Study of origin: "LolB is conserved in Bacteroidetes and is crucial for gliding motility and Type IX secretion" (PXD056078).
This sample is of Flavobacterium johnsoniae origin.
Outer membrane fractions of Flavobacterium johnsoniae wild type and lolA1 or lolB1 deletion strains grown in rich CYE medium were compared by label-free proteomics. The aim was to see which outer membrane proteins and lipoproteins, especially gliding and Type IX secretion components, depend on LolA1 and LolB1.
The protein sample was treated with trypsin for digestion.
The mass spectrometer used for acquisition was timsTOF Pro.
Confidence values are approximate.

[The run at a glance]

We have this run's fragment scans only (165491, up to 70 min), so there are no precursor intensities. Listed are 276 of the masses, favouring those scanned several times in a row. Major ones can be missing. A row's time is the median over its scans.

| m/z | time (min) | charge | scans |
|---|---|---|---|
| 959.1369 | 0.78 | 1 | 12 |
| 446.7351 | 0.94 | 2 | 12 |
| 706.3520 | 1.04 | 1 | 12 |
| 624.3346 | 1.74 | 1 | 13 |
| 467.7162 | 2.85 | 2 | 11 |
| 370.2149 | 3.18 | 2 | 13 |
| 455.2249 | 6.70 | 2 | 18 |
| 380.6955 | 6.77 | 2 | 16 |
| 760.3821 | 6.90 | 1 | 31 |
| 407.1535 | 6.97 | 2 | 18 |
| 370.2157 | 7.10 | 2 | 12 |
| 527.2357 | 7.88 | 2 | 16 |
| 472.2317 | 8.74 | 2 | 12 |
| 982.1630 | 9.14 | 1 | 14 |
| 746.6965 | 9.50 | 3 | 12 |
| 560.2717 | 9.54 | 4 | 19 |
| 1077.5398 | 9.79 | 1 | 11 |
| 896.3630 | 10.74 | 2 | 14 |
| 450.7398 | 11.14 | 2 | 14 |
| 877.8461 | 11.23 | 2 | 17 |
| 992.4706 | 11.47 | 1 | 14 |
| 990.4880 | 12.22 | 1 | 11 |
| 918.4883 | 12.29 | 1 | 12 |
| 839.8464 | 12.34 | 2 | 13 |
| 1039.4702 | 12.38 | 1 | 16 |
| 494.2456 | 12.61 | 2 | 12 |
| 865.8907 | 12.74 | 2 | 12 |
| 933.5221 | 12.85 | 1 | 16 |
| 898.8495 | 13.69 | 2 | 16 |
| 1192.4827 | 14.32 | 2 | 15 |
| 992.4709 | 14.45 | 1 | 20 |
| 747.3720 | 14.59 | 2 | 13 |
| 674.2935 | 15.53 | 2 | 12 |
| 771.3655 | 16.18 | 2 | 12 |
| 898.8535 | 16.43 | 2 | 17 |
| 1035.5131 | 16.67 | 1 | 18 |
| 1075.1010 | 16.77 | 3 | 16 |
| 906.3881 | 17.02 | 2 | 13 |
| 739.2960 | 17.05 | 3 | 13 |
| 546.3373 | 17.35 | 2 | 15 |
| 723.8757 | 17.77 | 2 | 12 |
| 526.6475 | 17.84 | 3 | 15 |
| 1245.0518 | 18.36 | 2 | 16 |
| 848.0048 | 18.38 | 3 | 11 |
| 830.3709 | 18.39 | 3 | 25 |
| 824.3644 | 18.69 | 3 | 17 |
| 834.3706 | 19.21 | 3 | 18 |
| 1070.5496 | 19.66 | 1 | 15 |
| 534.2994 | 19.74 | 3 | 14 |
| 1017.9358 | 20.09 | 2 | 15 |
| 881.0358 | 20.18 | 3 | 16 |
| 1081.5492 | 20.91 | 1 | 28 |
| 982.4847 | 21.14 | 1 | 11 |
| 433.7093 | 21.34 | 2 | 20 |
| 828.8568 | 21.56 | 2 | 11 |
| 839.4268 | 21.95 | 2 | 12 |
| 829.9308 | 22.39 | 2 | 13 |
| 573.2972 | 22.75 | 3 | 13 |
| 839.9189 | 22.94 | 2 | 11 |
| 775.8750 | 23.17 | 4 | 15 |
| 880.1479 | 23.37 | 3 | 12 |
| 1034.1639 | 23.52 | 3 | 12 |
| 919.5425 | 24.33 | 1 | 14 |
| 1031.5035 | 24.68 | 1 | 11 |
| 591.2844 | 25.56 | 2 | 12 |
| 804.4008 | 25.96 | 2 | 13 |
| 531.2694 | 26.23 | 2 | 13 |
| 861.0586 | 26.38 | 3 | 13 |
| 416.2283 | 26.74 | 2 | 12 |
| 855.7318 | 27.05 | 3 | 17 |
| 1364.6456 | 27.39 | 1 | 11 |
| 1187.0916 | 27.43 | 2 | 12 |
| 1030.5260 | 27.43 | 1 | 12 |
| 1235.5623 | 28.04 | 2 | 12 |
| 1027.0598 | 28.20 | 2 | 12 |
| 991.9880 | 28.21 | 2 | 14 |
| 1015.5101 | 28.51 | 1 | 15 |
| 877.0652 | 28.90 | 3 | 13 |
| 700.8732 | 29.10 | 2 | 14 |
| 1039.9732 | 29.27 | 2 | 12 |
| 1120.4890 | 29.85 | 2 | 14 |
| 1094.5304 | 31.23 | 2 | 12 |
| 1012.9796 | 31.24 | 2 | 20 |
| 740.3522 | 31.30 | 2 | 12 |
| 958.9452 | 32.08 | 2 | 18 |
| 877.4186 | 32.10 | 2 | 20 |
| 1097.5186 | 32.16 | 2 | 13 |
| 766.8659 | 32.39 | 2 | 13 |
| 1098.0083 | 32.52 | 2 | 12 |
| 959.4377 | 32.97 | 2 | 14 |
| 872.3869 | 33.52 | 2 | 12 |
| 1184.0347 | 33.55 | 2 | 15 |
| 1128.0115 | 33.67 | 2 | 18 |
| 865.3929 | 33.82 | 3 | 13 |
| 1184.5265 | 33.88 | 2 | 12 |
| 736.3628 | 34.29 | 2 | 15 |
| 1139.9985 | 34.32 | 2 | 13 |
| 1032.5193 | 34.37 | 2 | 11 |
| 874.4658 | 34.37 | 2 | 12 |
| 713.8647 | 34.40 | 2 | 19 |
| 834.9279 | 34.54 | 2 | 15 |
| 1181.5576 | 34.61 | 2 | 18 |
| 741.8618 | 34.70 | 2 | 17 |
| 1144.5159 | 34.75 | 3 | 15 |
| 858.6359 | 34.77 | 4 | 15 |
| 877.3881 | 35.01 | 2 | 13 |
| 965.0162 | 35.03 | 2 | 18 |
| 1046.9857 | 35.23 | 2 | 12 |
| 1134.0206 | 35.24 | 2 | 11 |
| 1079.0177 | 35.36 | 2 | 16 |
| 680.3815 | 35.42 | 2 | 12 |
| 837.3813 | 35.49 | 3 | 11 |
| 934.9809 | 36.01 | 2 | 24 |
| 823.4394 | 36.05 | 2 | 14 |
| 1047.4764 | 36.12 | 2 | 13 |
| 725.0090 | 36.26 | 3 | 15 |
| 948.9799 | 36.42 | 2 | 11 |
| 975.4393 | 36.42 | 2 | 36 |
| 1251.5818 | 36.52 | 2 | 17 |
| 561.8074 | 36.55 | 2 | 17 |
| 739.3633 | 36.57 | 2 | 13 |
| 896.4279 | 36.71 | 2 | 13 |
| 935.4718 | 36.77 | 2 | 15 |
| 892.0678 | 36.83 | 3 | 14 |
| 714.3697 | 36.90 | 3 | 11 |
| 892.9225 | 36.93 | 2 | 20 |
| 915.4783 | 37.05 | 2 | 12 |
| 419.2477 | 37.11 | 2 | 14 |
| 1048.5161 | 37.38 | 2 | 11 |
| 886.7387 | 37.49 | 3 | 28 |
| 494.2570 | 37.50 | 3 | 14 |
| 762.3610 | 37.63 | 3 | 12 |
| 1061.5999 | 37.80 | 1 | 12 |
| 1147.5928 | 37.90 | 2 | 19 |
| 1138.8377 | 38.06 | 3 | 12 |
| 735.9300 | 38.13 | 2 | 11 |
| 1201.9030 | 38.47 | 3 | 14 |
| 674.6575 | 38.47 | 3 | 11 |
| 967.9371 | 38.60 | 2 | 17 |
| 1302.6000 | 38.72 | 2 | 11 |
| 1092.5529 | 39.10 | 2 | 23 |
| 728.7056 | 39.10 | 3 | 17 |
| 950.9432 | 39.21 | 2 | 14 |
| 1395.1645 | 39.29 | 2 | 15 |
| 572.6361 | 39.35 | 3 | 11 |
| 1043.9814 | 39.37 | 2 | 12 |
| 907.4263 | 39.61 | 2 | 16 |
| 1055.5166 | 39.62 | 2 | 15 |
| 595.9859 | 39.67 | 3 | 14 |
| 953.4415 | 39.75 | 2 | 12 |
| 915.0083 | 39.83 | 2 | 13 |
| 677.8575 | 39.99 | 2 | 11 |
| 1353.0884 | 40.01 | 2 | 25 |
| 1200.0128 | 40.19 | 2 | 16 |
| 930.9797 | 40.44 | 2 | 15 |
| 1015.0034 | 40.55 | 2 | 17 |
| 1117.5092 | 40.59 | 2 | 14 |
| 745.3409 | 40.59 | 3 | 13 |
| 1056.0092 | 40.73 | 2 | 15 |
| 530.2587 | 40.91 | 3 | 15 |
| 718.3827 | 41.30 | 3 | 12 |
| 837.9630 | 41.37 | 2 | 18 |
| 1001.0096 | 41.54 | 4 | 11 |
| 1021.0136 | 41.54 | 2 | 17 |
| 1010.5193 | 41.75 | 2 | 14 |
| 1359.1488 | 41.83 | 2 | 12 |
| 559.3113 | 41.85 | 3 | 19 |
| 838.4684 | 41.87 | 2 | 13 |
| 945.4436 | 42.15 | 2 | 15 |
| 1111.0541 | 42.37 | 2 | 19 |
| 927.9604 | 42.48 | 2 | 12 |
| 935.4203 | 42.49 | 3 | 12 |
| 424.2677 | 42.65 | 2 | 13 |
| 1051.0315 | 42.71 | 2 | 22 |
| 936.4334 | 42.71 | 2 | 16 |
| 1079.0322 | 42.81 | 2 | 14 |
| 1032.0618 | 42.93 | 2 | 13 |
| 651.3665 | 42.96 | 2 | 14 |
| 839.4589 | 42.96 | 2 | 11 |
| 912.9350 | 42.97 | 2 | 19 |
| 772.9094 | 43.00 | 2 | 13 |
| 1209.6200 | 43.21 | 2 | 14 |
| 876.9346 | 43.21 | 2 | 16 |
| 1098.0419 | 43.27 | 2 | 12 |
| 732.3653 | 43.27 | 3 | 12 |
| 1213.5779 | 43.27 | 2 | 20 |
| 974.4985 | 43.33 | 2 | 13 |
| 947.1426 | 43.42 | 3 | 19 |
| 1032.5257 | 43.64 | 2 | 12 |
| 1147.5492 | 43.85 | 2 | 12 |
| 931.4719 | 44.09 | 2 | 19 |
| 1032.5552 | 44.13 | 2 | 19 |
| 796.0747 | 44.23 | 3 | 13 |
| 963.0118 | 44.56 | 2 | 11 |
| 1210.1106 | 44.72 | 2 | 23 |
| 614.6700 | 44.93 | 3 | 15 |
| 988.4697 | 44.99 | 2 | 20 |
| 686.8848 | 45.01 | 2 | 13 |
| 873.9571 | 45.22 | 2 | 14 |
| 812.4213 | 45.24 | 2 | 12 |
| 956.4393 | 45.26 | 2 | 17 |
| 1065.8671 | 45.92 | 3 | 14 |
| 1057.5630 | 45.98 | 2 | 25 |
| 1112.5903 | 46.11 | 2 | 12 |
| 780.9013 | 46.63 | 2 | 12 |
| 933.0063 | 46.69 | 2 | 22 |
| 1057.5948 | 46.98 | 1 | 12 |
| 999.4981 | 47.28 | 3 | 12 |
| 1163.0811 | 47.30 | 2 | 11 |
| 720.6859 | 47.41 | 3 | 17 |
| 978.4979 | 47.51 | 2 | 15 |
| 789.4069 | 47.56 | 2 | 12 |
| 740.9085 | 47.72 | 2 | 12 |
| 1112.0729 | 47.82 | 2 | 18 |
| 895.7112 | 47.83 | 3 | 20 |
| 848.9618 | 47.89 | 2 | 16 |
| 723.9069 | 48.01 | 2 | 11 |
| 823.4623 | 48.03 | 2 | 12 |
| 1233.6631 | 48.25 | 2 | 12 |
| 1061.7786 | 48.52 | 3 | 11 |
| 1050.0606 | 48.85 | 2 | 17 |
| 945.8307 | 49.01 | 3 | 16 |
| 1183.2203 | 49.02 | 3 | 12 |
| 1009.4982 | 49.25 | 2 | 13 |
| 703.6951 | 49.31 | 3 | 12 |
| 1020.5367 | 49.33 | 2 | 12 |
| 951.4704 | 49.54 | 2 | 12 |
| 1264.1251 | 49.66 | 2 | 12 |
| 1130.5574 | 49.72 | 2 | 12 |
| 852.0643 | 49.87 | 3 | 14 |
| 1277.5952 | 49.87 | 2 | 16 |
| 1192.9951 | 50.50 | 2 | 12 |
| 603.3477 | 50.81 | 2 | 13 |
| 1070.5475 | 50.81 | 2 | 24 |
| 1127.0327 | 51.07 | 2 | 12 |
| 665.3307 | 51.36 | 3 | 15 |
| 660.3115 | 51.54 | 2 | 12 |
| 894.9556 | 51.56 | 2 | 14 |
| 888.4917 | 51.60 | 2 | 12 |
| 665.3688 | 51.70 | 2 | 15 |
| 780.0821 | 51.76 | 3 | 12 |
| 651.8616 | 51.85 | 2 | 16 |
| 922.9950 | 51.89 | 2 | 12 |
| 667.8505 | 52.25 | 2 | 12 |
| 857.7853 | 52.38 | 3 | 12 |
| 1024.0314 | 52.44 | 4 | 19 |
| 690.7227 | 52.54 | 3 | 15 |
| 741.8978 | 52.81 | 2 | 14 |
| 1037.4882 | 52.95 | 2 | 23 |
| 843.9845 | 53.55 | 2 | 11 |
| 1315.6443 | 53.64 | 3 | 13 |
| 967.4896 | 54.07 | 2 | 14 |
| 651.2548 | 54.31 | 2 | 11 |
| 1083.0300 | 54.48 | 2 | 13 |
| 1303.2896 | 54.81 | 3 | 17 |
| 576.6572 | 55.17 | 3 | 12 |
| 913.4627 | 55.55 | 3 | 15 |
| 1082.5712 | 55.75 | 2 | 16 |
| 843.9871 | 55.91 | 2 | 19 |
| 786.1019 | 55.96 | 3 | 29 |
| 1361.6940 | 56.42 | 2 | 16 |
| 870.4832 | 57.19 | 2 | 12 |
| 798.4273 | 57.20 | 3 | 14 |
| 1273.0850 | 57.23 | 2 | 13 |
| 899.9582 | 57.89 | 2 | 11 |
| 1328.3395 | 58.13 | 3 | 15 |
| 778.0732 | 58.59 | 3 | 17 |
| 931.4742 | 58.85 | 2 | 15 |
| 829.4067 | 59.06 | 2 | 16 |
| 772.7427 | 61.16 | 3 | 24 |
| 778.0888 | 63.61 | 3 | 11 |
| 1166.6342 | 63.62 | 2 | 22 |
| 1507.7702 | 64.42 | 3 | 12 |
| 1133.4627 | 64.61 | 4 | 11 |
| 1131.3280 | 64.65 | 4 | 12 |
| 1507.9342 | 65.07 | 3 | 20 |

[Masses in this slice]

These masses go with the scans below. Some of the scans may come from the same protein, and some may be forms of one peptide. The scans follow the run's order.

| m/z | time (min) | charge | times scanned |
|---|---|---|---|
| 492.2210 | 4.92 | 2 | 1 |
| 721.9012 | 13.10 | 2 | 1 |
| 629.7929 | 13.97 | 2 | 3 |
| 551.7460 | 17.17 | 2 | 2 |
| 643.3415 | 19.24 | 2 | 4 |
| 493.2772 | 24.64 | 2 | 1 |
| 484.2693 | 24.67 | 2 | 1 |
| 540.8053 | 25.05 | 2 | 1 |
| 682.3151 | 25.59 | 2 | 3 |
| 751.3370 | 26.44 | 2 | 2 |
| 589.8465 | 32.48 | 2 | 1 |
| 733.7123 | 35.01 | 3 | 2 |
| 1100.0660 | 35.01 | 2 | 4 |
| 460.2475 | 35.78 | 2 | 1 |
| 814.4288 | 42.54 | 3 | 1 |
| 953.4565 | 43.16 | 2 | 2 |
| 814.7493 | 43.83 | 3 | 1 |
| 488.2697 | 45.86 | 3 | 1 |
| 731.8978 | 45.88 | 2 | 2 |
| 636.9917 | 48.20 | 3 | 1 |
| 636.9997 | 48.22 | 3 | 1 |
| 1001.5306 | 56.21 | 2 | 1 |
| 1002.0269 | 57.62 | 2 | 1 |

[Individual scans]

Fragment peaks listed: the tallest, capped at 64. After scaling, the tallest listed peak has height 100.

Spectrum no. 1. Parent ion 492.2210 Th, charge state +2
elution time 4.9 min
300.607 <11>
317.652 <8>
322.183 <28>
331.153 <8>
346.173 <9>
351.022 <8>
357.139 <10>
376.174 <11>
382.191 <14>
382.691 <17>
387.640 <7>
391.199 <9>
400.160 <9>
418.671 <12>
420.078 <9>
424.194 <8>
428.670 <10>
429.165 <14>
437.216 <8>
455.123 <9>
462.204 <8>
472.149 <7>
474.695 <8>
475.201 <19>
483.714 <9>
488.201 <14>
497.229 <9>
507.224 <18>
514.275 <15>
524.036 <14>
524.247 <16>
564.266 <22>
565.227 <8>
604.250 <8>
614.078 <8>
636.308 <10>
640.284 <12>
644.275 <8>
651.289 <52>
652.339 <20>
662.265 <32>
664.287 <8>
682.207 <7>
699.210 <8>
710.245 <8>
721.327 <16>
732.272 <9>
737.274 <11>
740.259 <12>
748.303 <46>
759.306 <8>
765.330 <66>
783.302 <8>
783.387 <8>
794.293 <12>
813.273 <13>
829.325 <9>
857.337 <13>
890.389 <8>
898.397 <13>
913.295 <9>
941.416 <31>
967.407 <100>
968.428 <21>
Marked peaks: y2 = 322.18; y6-H2O++ = 382.19; y6++ = 391.20; y3 = 437.22; parent-NH3++ = 483.71; y4-NH3 = 507.22; y4 = 524.25; y5 = 652.34; b6 = 662.27
Best match: SDEKSDFR [90%]

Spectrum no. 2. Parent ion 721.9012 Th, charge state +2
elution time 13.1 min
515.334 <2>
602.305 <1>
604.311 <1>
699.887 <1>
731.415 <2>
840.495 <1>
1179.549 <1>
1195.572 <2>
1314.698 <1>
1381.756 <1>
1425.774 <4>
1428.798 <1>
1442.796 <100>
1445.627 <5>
Marked peaks: y6 = 731.42; b7 = 840.50; y11 = 1314.70; parent = 1442.80
Best match: KLNENLKPETTR [90%]

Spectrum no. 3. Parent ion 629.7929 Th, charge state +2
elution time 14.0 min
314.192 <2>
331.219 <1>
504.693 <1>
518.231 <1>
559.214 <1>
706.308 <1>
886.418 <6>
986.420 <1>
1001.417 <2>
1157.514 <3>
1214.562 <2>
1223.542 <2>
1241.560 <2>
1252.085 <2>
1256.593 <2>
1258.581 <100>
Marked peaks: y2-NH3 = 314.19; y2 = 331.22; b5-H2O = 518.23; y6 = 886.42; y9 = 1157.51; parent = 1258.58
Best match: TGVDYYNDRR [90%]

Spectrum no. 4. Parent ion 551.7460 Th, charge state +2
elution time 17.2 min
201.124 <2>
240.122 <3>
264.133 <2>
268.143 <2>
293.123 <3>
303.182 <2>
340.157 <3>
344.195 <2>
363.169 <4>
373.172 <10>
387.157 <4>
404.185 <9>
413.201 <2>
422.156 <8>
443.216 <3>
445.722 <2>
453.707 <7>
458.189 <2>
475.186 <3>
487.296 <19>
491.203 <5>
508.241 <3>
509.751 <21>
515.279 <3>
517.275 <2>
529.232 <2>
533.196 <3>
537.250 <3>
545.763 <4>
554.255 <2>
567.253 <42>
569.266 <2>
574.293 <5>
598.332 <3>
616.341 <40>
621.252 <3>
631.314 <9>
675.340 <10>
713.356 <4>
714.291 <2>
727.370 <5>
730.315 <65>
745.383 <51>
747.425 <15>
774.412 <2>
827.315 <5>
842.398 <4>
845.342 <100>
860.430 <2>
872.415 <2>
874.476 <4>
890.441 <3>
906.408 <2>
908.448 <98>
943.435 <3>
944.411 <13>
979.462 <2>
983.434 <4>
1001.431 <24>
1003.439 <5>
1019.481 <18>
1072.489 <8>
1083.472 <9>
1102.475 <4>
Marked peaks: b4 = 373.17; y3 = 404.19; y4 = 567.25; y5 = 730.32; y6 = 845.34; y7 = 944.41; y8 = 1001.43; parent = 1102.48
Best match: TGVDYYNDR [99%]
Probably co-isolated: EVVVTGSSAPR, charge 2, m/z 551.30; its peaks: y5 = 517.28; y6 = 574.29; y7 = 675.34; y8 = 774.41

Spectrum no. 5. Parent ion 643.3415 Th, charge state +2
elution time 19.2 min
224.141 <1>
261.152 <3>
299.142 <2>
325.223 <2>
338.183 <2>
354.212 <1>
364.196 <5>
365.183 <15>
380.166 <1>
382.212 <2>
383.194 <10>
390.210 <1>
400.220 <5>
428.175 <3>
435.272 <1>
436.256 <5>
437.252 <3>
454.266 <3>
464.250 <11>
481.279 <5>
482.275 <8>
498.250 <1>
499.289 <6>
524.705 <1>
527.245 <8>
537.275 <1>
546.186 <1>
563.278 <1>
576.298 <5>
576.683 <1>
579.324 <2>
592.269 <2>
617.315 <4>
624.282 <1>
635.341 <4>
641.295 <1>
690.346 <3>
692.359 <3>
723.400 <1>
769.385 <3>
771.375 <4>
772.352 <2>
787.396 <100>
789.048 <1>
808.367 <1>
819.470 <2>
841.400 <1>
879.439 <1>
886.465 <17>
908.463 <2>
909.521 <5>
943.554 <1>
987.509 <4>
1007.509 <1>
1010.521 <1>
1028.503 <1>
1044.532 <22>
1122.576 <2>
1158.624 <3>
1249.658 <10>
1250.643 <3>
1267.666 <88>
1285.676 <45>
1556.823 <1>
Marked peaks: b2-H2O = 224.14; y2 = 261.15; b4-H2O = 382.21; b4-NH3 = 383.19; b4 = 400.22; int. PNSE = 428.18; b5-H2O = 481.28; b5 = 499.29; int. PNSEV = 527.25; y5 = 576.30; int. PNSEVN = 641.30; y6 = 690.35; y7-H2O = 769.39; y7 = 787.40; y8 = 886.47; y9 = 987.51; b10-H2O = 1007.51; y10 = 1044.53; parent = 1285.68
Best match: QLGTVPNSEVNK [99%]

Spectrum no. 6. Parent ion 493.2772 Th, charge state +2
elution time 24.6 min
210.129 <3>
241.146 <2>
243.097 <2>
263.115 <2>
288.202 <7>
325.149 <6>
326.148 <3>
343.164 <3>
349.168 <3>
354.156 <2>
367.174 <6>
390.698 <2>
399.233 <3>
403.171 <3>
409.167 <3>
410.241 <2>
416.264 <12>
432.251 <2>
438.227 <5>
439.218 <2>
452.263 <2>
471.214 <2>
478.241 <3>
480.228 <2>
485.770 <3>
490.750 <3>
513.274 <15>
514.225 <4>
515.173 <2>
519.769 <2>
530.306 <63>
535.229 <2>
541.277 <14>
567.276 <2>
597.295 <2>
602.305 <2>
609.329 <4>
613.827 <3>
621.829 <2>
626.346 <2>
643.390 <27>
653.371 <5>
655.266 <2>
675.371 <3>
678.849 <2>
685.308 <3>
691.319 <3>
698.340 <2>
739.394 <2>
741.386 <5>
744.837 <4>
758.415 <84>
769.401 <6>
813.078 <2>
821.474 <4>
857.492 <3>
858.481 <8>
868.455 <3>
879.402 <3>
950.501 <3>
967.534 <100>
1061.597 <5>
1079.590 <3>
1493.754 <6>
Marked peaks: y2 = 288.20; b3-H2O = 325.15; b3 = 343.16; y3-NH3 = 399.23; y3 = 416.26; b4-H2O = 438.23; b4-NH3 = 439.22; y4-NH3 = 513.27; y4 = 530.31; y5 = 643.39; b6 = 698.34; y6-NH3 = 741.39; y6 = 758.42; y7 = 857.49
Best match: QVDINQLR [99%]

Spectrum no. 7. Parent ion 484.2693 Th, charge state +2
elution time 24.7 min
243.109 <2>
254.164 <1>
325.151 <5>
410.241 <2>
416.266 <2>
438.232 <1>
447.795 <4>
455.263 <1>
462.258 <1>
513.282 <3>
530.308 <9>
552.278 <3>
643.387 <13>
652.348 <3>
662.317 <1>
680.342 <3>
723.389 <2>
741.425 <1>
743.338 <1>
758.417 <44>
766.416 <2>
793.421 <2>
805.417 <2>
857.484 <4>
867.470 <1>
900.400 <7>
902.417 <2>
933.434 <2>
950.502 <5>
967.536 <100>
Marked peaks: no ion series assigned
Best match: no reliable match

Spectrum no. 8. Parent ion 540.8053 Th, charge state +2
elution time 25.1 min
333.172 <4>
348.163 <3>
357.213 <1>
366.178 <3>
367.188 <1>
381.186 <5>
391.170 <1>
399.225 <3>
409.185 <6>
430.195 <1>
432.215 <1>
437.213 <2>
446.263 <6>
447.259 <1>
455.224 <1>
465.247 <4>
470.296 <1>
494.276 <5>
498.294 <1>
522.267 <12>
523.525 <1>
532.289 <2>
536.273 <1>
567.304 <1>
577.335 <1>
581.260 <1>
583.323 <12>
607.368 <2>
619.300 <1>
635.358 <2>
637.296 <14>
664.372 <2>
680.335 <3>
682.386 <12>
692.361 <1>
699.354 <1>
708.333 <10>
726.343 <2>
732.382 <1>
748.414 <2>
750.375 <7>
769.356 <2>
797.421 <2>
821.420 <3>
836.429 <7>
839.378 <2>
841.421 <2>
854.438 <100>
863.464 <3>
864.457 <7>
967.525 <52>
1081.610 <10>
Marked peaks: int. HLD = 366.18; b4 = 399.23; int. GDVH = 409.19; int. HLDA = 437.21; y4 = 446.26; int. DVHL = 465.25; a5 = 470.30; b5 = 498.29; parent-NH3++ = 532.29; y5 = 583.32; b6 = 635.36; y6-H2O = 664.37; y6 = 682.39; y7 = 797.42; y8-H2O = 836.43; y8 = 854.44; b8 = 863.46; y9 = 967.53
Best match: IIGDVHLDAK [99%]

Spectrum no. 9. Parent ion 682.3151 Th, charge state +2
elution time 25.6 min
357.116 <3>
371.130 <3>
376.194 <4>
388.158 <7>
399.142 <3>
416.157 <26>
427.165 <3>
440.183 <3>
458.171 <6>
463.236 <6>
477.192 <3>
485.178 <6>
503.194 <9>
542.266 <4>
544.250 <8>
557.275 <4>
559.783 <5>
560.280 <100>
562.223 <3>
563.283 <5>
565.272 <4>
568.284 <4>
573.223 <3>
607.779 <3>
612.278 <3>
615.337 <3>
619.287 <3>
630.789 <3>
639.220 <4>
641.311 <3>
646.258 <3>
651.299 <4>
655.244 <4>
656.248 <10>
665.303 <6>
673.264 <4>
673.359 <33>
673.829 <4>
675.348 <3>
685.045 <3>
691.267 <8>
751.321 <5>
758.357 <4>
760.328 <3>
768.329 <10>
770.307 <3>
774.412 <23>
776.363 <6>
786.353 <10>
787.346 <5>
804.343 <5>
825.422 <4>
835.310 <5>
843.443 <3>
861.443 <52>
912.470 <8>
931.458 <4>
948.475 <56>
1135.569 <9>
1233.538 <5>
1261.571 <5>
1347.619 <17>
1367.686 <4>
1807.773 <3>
Marked peaks: y3 = 376.19; a3 = 388.16; b3 = 416.16; b4-H2O = 485.18; b4 = 503.19; y5-H2O = 542.27; y5 = 560.28; b6-H2O = 673.26; y6 = 673.36; b6 = 691.27; y7 = 774.41; y8 = 861.44; y9-NH3 = 931.46; y9 = 948.48
Best match: NDWSSTLPSSNR [99%]

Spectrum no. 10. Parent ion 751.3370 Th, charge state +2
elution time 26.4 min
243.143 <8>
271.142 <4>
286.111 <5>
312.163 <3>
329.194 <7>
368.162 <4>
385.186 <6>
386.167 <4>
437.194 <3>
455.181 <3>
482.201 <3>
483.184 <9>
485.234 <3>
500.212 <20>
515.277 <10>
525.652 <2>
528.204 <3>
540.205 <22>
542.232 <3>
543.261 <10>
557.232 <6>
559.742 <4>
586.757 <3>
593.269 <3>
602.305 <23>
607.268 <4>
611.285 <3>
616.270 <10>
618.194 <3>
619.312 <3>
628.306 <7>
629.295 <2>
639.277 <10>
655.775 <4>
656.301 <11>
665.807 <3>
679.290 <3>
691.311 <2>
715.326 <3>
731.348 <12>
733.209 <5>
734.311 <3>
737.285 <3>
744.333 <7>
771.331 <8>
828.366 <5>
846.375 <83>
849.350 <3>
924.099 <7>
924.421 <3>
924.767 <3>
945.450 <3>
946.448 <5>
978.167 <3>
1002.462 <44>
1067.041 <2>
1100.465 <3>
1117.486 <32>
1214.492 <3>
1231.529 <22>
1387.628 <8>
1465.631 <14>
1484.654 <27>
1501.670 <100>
Marked peaks: b4 = 271.14; y3-NH3 = 312.16; y3 = 329.19; b5-NH3 = 368.16; b5 = 385.19; int. GVND = 386.17; b6-H2O = 482.20; b6-NH3 = 483.18; b6 = 500.21; y4 = 515.28; b7-NH3 = 540.21; b7 = 557.23; y5 = 602.31; y11-H2O++ = 607.27; y11++ = 616.27; a8 = 628.31; b8-NH3 = 639.28; b8 = 656.30; y12++ = 665.81; y6 = 731.35; b9 = 771.33; y7-H2O = 828.37; y7 = 846.38; y8 = 945.45; y9 = 1002.46; y10-NH3 = 1100.47; y10 = 1117.49; y11-NH3 = 1214.49; y11 = 1231.53; y13 = 1387.63; parent = 1501.67
Best match: GGGVNDGVDESWGPR [99%]

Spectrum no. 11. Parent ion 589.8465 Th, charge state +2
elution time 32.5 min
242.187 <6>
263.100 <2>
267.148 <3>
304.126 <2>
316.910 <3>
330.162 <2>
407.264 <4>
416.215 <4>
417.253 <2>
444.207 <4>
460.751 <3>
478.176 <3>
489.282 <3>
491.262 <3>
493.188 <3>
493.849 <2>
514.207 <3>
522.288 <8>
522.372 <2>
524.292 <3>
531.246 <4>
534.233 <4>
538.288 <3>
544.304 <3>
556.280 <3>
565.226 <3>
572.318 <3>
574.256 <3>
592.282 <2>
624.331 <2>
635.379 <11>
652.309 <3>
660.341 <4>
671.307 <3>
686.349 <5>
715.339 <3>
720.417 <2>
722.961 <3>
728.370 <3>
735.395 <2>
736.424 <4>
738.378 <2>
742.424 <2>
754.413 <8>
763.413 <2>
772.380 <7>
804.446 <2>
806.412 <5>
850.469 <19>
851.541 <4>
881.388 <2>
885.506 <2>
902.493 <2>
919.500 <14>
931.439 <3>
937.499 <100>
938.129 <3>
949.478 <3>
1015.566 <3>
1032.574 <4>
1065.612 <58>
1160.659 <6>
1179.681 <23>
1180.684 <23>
Marked peaks: b2 = 242.19; y3 = 407.26; int. SNTL = 416.22; int. NTLD = 444.21; y4 = 522.29; y9-H2O++ = 524.29; b5 = 544.30; y5 = 635.38; y6 = 736.42; b7-H2O = 754.41; y7 = 850.47; b8 = 919.50; y8 = 937.50; b9-NH3 = 1015.57; b9 = 1032.57; y9 = 1065.61
Best match: LKSNTLDFLK [99%]

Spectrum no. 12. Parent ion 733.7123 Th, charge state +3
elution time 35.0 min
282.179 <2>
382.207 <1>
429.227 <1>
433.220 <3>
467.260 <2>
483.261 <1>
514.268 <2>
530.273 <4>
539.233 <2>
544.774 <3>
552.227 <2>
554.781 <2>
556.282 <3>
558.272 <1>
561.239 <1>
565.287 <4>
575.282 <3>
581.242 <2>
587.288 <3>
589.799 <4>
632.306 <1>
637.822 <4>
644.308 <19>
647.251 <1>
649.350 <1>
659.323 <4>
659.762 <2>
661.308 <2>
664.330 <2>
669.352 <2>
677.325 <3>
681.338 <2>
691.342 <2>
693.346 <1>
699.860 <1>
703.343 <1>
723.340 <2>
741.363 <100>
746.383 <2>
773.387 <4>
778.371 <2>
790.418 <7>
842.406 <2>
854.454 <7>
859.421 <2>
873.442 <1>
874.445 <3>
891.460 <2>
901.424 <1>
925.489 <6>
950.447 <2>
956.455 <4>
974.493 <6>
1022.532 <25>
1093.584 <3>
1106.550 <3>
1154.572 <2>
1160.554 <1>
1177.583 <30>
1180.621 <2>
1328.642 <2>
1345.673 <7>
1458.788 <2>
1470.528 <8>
Marked peaks: b5-H2O = 382.21; y4 = 433.22; b6 = 514.27; y5 = 530.27; y6 = 587.29; y7 = 644.31; b7-H2O = 659.32; b7 = 677.33; y8-H2O = 723.34; y8 = 741.36; b8-NH3 = 773.39; b8 = 790.42; y9 = 854.45; b9-H2O = 873.44; b9-NH3 = 874.45; b9 = 891.46; y10 = 925.49; b10-H2O = 974.49; y11 = 1022.53; y12 = 1093.58; b11 = 1106.55; b12-NH3 = 1160.55; b12 = 1177.58; b14-NH3 = 1328.64; b14 = 1345.67
Best match: VGATANYITTNAPALPGGPSGNR [99%]

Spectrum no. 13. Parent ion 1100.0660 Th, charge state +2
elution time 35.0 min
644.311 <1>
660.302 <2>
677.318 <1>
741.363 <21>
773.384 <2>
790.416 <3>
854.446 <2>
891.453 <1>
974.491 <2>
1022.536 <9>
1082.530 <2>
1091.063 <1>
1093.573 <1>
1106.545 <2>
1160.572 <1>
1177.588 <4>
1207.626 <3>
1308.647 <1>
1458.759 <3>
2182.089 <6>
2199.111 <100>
The same neutral mass as scan 12, at another charge and at about the same time. Recurring here: that scan's b9, b11, b12, y7, y8, y9, y11 and y12.
Marked peaks: y7 = 644.31; b7-NH3 = 660.30; b7 = 677.32; y8 = 741.36; b8-NH3 = 773.38; b8 = 790.42; y9 = 854.45; b9 = 891.45; b10-H2O = 974.49; y11 = 1022.54; parent-H2O++ = 1091.06; y12 = 1093.57; b11 = 1106.55; b12 = 1177.59; y13 = 1207.63; y14 = 1308.65; b15 = 1458.76; parent = 2199.11
Best match: VGATANYITTNAPALPGGPSGNR [90%]

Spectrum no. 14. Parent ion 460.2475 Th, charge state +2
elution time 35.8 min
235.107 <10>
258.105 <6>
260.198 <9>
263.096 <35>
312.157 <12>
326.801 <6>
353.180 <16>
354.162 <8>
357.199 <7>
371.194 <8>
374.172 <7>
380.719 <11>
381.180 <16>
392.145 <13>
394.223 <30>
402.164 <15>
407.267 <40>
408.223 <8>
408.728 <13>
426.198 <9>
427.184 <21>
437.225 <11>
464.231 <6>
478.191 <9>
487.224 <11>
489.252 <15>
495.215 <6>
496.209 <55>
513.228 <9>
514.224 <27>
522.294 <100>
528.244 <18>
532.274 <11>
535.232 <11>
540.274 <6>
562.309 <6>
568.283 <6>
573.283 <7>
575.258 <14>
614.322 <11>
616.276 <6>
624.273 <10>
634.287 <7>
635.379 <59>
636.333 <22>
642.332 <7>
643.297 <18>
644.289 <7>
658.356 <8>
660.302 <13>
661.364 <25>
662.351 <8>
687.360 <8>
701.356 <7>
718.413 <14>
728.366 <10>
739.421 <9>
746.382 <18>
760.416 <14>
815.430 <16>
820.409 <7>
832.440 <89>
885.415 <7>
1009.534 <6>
Compared with scan 11, this peptide measures about 259.20 Da lighter. Shared peaks include that scan's y3, y4 and y5. Shifted by that mass: that scan's b8 to 660.30 (b6 here).
Marked peaks: y2 = 260.20; int. T(-18.01)LD = 312.16; b4-NH3 = 381.18; y3 = 407.27; y7-NH3++ = 408.22; int. NT(-18.01)LD = 426.20; b5-NH3 = 496.21; b5 = 513.23; y4 = 522.29; y5 = 635.38; b6 = 660.30; y6 = 718.41; y7-NH3 = 815.43
Best match: SNT(-18.01)LDFLK [90%]

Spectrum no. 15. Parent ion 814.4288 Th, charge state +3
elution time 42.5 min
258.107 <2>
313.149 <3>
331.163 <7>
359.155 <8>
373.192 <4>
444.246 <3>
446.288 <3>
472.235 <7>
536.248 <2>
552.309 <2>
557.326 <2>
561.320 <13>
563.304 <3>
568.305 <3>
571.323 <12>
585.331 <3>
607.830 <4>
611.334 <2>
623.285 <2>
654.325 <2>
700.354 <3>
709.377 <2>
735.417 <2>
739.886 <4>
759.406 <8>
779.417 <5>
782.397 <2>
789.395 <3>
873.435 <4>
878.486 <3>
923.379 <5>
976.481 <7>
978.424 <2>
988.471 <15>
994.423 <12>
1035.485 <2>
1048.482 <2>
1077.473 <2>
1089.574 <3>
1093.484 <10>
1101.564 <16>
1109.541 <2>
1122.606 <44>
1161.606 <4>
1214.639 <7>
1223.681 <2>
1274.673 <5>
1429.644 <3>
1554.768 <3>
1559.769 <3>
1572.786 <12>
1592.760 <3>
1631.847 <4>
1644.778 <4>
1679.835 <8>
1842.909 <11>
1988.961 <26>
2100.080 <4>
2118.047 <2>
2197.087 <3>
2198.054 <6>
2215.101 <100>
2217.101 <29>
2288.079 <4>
Marked peaks: int. GEA = 258.11; int. PQFY = 536.25; y5 = 571.32; y11++ = 611.33; int. PQFYS = 623.29; y14++ = 739.89; y7 = 779.42; y8 = 878.49; y10 = 1122.61; y16 = 1679.84; y17 = 1842.91; y19 = 2118.05; y20-H2O = 2197.09; y20-NH3 = 2198.05; y20 = 2215.10
Best match: LIPQFYSNGEAVPFVAHPNNVK [90%]

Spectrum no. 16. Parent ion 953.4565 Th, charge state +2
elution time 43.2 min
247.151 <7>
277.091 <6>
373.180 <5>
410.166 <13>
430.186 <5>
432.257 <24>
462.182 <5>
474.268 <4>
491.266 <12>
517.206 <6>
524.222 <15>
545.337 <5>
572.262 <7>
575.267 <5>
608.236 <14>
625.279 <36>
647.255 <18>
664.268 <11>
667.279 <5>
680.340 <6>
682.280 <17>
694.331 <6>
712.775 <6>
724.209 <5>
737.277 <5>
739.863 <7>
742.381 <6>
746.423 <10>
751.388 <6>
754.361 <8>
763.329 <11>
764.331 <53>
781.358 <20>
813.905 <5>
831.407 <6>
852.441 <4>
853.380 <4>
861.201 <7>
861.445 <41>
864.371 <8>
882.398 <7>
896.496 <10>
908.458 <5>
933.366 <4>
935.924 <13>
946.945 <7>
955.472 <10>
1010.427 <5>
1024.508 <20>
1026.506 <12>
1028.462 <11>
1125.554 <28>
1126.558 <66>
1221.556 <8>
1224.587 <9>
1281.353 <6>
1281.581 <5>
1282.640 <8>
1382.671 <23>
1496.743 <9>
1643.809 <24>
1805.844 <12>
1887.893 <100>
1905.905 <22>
Marked peaks: b3 = 410.17; y4 = 432.26; b4 = 524.22; y5 = 545.34; b5-NH3 = 608.24; b6-H2O = 664.27; b6 = 682.28; y14-H2O++ = 739.86; y7 = 746.42; b7-H2O = 763.33; b7-NH3 = 764.33; b7 = 781.36; y15-NH3++ = 813.91; y8 = 861.45; b8 = 882.40; y9 = 1024.51; y10 = 1125.55; y13 = 1382.67; y14 = 1496.74; y15 = 1643.81; parent = 1905.91
Best match: DFFNTGVTYDNSISVAR [99%]

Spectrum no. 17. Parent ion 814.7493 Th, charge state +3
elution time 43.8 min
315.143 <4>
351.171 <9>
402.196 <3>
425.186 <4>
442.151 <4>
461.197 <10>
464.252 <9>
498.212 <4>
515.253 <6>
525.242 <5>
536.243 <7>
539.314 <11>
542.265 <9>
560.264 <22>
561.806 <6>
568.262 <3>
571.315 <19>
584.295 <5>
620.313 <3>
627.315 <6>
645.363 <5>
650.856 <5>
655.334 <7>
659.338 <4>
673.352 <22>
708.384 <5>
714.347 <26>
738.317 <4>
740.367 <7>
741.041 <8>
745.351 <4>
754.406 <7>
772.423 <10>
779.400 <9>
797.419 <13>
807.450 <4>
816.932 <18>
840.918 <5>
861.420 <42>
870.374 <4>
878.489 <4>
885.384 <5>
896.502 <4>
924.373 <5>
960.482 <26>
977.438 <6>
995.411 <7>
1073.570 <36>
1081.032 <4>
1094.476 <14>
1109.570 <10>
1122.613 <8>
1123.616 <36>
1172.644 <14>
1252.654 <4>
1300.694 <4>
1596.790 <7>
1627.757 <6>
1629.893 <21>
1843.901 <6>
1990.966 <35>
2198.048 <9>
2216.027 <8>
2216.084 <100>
Compared with scan 15, the neutral mass is about 0.96 Da heavier. Shared peaks include that scan's y5, y8 and y10. Shifted by that mass: that scan's y17 to 1843.90, y20 to 2216.08.
Marked peaks: y10++ = 561.81; y5 = 571.32; y6 = 708.38; y15++ = 797.42; y16++ = 840.92; y8 = 878.49; y10 = 1122.61; y17 = 1843.90; y18 = 1990.97; y20-H2O = 2198.05; y20 = 2216.08
Best match: LIPQFYSN(+0.98)GEAVPFVAHPNNVK [80%]

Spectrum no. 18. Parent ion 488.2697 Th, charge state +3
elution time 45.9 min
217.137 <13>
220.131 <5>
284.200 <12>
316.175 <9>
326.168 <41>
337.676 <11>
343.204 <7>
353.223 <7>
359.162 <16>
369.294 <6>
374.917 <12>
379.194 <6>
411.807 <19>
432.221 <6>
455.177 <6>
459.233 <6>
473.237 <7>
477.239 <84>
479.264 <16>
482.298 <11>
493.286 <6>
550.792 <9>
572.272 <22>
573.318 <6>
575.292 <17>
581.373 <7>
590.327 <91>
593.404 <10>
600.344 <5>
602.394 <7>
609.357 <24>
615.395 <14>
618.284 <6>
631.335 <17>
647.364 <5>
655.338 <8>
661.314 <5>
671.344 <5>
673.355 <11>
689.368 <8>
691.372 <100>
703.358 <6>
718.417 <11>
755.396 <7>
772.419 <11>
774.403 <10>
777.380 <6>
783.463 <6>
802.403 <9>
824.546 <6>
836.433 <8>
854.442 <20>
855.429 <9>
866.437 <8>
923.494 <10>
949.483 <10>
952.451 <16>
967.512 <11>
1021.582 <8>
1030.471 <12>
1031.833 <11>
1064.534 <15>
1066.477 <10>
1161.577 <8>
Marked peaks: b3 = 284.20; int. PDL = 326.17; y6-NH3++ = 337.68; y3-NH3 = 359.16; y4-H2O = 459.23; y4 = 477.24; y5 = 590.33; b6 = 609.36; y11-NH3++ = 631.34; y6-H2O = 673.36; y6 = 691.37; b7 = 772.42; y7-H2O = 836.43; y7 = 854.44; y8 = 967.51; y9-H2O = 1064.53; y10-H2O = 1161.58
Best match: LAVPDLYTLTNSR [99%]

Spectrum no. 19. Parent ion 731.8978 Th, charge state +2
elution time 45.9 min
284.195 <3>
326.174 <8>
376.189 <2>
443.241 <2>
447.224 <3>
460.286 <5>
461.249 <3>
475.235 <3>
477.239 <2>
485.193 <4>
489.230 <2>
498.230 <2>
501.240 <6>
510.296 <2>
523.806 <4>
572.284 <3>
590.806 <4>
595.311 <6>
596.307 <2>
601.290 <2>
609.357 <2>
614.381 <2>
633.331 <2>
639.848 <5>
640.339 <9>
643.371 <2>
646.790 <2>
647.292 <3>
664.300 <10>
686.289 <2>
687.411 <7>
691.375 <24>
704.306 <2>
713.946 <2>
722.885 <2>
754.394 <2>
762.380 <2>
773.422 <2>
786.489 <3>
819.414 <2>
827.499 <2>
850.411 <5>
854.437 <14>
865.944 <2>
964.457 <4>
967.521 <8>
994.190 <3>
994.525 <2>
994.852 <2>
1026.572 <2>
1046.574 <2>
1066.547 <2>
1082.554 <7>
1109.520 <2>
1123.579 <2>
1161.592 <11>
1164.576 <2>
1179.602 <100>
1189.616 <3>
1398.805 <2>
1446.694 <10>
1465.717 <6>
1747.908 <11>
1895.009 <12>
The same neutral mass as scan 18, in a different charge state and at about the same time. The peaks in common include that scan's b3, b6, y4, y6, y7 and y8.
Marked peaks: b3 = 284.20; int. PDL = 326.17; y3 = 376.19; y4 = 477.24; b6 = 609.36; y11++ = 639.85; y6 = 691.38; parent-H2O++ = 722.89; y7 = 854.44; y8 = 967.52; y9 = 1082.55; y10-H2O = 1161.59; y10 = 1179.60
Best match: LAVPDLYTLTNSR [99%]
Probably co-isolated: DALFIEDKESPYVNLVVSR, charge 3, m/z 732.05; its peaks: b4 = 447.22; y4 = 460.29; y6 = 687.41; y7 = 786.49

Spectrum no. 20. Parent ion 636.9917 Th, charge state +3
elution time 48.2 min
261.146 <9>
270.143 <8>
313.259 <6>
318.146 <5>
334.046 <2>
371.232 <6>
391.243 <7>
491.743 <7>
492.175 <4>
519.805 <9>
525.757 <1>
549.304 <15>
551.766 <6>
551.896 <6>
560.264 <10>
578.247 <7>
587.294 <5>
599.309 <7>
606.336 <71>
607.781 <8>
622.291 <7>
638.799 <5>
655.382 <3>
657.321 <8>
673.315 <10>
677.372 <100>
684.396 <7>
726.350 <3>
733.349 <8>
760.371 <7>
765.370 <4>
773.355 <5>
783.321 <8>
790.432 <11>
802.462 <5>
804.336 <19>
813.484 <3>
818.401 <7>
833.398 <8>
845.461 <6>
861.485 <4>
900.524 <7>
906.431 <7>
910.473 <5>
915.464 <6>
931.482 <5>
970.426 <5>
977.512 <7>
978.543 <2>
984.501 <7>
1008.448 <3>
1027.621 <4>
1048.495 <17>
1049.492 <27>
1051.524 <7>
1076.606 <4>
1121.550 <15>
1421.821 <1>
Marked peaks: y4 = 549.30; b10-NH3++ = 551.77; b10++ = 560.26; y5 = 606.34; y6 = 677.37; b6 = 733.35; y8 = 861.49; b8-H2O = 915.46; b9 = 1048.50
Best match: KLNDDFTVDALAGFNIR [90%]

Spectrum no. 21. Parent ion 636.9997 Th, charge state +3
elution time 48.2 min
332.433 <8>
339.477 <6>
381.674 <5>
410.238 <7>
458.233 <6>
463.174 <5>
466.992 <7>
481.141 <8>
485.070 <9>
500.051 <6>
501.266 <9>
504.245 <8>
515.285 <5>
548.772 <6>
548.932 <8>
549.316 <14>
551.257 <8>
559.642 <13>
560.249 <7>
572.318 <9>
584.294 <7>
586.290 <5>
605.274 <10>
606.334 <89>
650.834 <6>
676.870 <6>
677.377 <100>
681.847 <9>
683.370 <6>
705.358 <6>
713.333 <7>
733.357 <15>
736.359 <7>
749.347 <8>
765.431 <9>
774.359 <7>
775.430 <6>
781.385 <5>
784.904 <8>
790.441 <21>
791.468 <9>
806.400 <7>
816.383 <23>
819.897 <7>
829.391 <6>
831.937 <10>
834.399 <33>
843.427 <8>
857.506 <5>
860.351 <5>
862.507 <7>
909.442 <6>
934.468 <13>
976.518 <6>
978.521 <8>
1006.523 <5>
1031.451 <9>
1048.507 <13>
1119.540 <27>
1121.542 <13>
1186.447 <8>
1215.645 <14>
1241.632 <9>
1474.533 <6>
Same precursor as scan 20 and at about the same time. Shared peaks include scan 20's b6, b9, y4, y5 and y6.
Marked peaks: b8-H2O++ = 458.23; y4 = 549.32; b10-H2O++ = 551.26; b5 = 586.29; y5 = 606.33; y6 = 677.38; a6 = 705.36; b6 = 733.36; b7-H2O = 816.38; b7 = 834.40; y9 = 976.52; b9-NH3 = 1031.45; b9 = 1048.51; b10 = 1119.54
Best match: KLNDDFTVDALAGFNIR [99%]

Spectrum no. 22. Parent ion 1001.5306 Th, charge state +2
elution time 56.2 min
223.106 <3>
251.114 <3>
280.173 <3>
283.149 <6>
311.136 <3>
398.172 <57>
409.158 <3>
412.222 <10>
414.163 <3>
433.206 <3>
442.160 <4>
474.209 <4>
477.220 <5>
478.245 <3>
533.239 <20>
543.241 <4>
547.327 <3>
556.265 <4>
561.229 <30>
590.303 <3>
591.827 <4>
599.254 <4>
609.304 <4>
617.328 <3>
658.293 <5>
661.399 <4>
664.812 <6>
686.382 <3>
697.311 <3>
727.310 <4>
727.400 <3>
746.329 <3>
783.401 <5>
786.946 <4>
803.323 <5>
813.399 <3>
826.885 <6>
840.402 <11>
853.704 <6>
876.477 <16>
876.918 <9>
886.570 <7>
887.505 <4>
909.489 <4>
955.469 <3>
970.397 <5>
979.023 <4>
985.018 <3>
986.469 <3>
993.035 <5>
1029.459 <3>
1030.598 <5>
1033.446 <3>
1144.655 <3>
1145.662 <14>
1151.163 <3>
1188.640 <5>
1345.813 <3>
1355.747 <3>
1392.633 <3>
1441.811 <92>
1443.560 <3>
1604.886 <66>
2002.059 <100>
Marked peaks: a2 = 223.11; int. YF = 311.14; b3 = 398.17; a4 = 533.24; b4 = 561.23; b5 = 658.29; b6-H2O = 727.31; b7-H2O = 840.40; y16++ = 876.48; y8 = 886.57; parent-NH3++ = 993.04; b9 = 1029.46; y10 = 1030.60; y11 = 1144.66; y14 = 1441.81; y15 = 1604.89
Best match: SYFYPSINGSLILSEALK [90%]

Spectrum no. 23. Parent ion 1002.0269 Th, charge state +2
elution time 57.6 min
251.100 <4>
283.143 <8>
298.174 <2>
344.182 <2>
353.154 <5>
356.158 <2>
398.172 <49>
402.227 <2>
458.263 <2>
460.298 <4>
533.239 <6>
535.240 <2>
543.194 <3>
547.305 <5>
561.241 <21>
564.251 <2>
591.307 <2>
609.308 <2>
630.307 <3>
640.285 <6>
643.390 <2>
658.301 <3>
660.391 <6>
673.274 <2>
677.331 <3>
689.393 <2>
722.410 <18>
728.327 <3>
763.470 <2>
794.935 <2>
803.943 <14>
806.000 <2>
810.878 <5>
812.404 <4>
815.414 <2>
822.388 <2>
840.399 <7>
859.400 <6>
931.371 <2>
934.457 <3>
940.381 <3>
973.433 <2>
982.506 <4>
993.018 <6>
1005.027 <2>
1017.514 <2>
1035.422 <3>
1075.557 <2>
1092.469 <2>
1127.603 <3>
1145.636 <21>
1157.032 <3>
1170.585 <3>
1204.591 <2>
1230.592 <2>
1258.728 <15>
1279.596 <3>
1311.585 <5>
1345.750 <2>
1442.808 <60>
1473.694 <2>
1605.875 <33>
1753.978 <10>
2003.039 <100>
Relative to scan 22, the neutral mass is about 0.99 Da heavier. The peaks in common include scan 22's b3 and b4. Moved by the same mass: scan 22's y11 to 1145.64, y14 to 1442.81, y15 to 1605.88.
Marked peaks: b2 = 251.10; int. PSI = 298.17; b3 = 398.17; a4 = 533.24; y5 = 547.31; b4 = 561.24; b5-H2O = 640.29; y6 = 660.39; y15-NH3++ = 794.94; b7-H2O = 840.40; b8 = 973.43; parent-H2O++ = 993.02; y11 = 1145.64; b11 = 1230.59; y12 = 1258.73; y13 = 1345.75; y14 = 1442.81; y15 = 1605.88; parent = 2003.04
Best match: SYFYPSIN(+0.98)GSLILSEALK [98%]

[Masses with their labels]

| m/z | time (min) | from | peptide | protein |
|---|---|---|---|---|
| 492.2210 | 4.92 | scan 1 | SDEKSDFR | SusC-like TonB-dependent receptor (A5FBC3) |
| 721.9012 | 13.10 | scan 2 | KLNENLKPETTR | SusC-like TonB-dependent receptor (A5FBC3) |
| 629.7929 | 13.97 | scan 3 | TGVDYYNDRR | SusC-like TonB-dependent receptor (A5FBC3) |
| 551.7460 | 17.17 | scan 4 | TGVDYYNDR | SusC-like TonB-dependent receptor (A5FBC3) |
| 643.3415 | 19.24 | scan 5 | QLGTVPNSEVNK | SusC-like TonB-dependent receptor (A5FBC3) |
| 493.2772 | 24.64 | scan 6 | QVDINQLR | SusC-like TonB-dependent receptor (A5FBC3) |
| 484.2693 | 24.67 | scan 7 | not assigned | - |
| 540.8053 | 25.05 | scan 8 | IIGDVHLDAK | SusC-like TonB-dependent receptor (A5FBC3) |
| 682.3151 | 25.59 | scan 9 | NDWSSTLPSSNR | SusC-like TonB-dependent receptor (A5FBC3) |
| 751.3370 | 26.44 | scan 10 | GGGVNDGVDESWGPR | SusC-like TonB-dependent receptor (A5FBC3) |
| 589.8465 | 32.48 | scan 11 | LKSNTLDFLK | SusC-like TonB-dependent receptor (A5FBC3) |
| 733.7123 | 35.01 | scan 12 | VGATANYITTNAPALPGGPSGNR | SusC-like TonB-dependent receptor (A5FBC3) |
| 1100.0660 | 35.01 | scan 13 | VGATANYITTNAPALPGGPSGNR | SusC-like TonB-dependent receptor (A5FBC3) |
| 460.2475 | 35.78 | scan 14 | SNT(-18.01)LDFLK | SusC-like TonB-dependent receptor (A5FBC3) |
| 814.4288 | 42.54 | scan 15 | LIPQFYSNGEAVPFVAHPNNVK | SusC-like TonB-dependent receptor (A5FBC3) |
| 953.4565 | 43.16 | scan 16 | DFFNTGVTYDNSISVAR | SusC-like TonB-dependent receptor (A5FBC3) |
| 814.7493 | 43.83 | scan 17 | LIPQFYSN(+0.98)GEAVPFVAHPNNVK (uncertain) | SusC-like TonB-dependent receptor (A5FBC3), if the peptide is right |
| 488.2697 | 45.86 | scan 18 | LAVPDLYTLTNSR | SusC-like TonB-dependent receptor (A5FBC3) |
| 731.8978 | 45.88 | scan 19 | LAVPDLYTLTNSR | SusC-like TonB-dependent receptor (A5FBC3) |
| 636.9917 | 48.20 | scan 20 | KLNDDFTVDALAGFNIR | SusC-like TonB-dependent receptor (A5FBC3) |
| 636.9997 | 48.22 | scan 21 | KLNDDFTVDALAGFNIR | SusC-like TonB-dependent receptor (A5FBC3) |
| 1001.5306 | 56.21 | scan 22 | SYFYPSINGSLILSEALK | SusC-like TonB-dependent receptor (A5FBC3) |
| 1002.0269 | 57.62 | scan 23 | SYFYPSIN(+0.98)GSLILSEALK | SusC-like TonB-dependent receptor (A5FBC3) |

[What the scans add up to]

- Scans 1, 2, 3, 4, 5, 6, 8, 9, 10, 11, 12, 13, 14, 15, 16, 18, 19, 20, 21, 22 and 23: 17 peptides of SusC-like TonB-dependent receptor (Fjoh_4500, A5FBC3). These scans cover residues 297-311, 316-362, 370-381, 398-420, 434-441, 472-481, 492-501, 538-554, 568-580, 617-656 and 695-706 of its 1058 residues. Scan 17 may belong here too.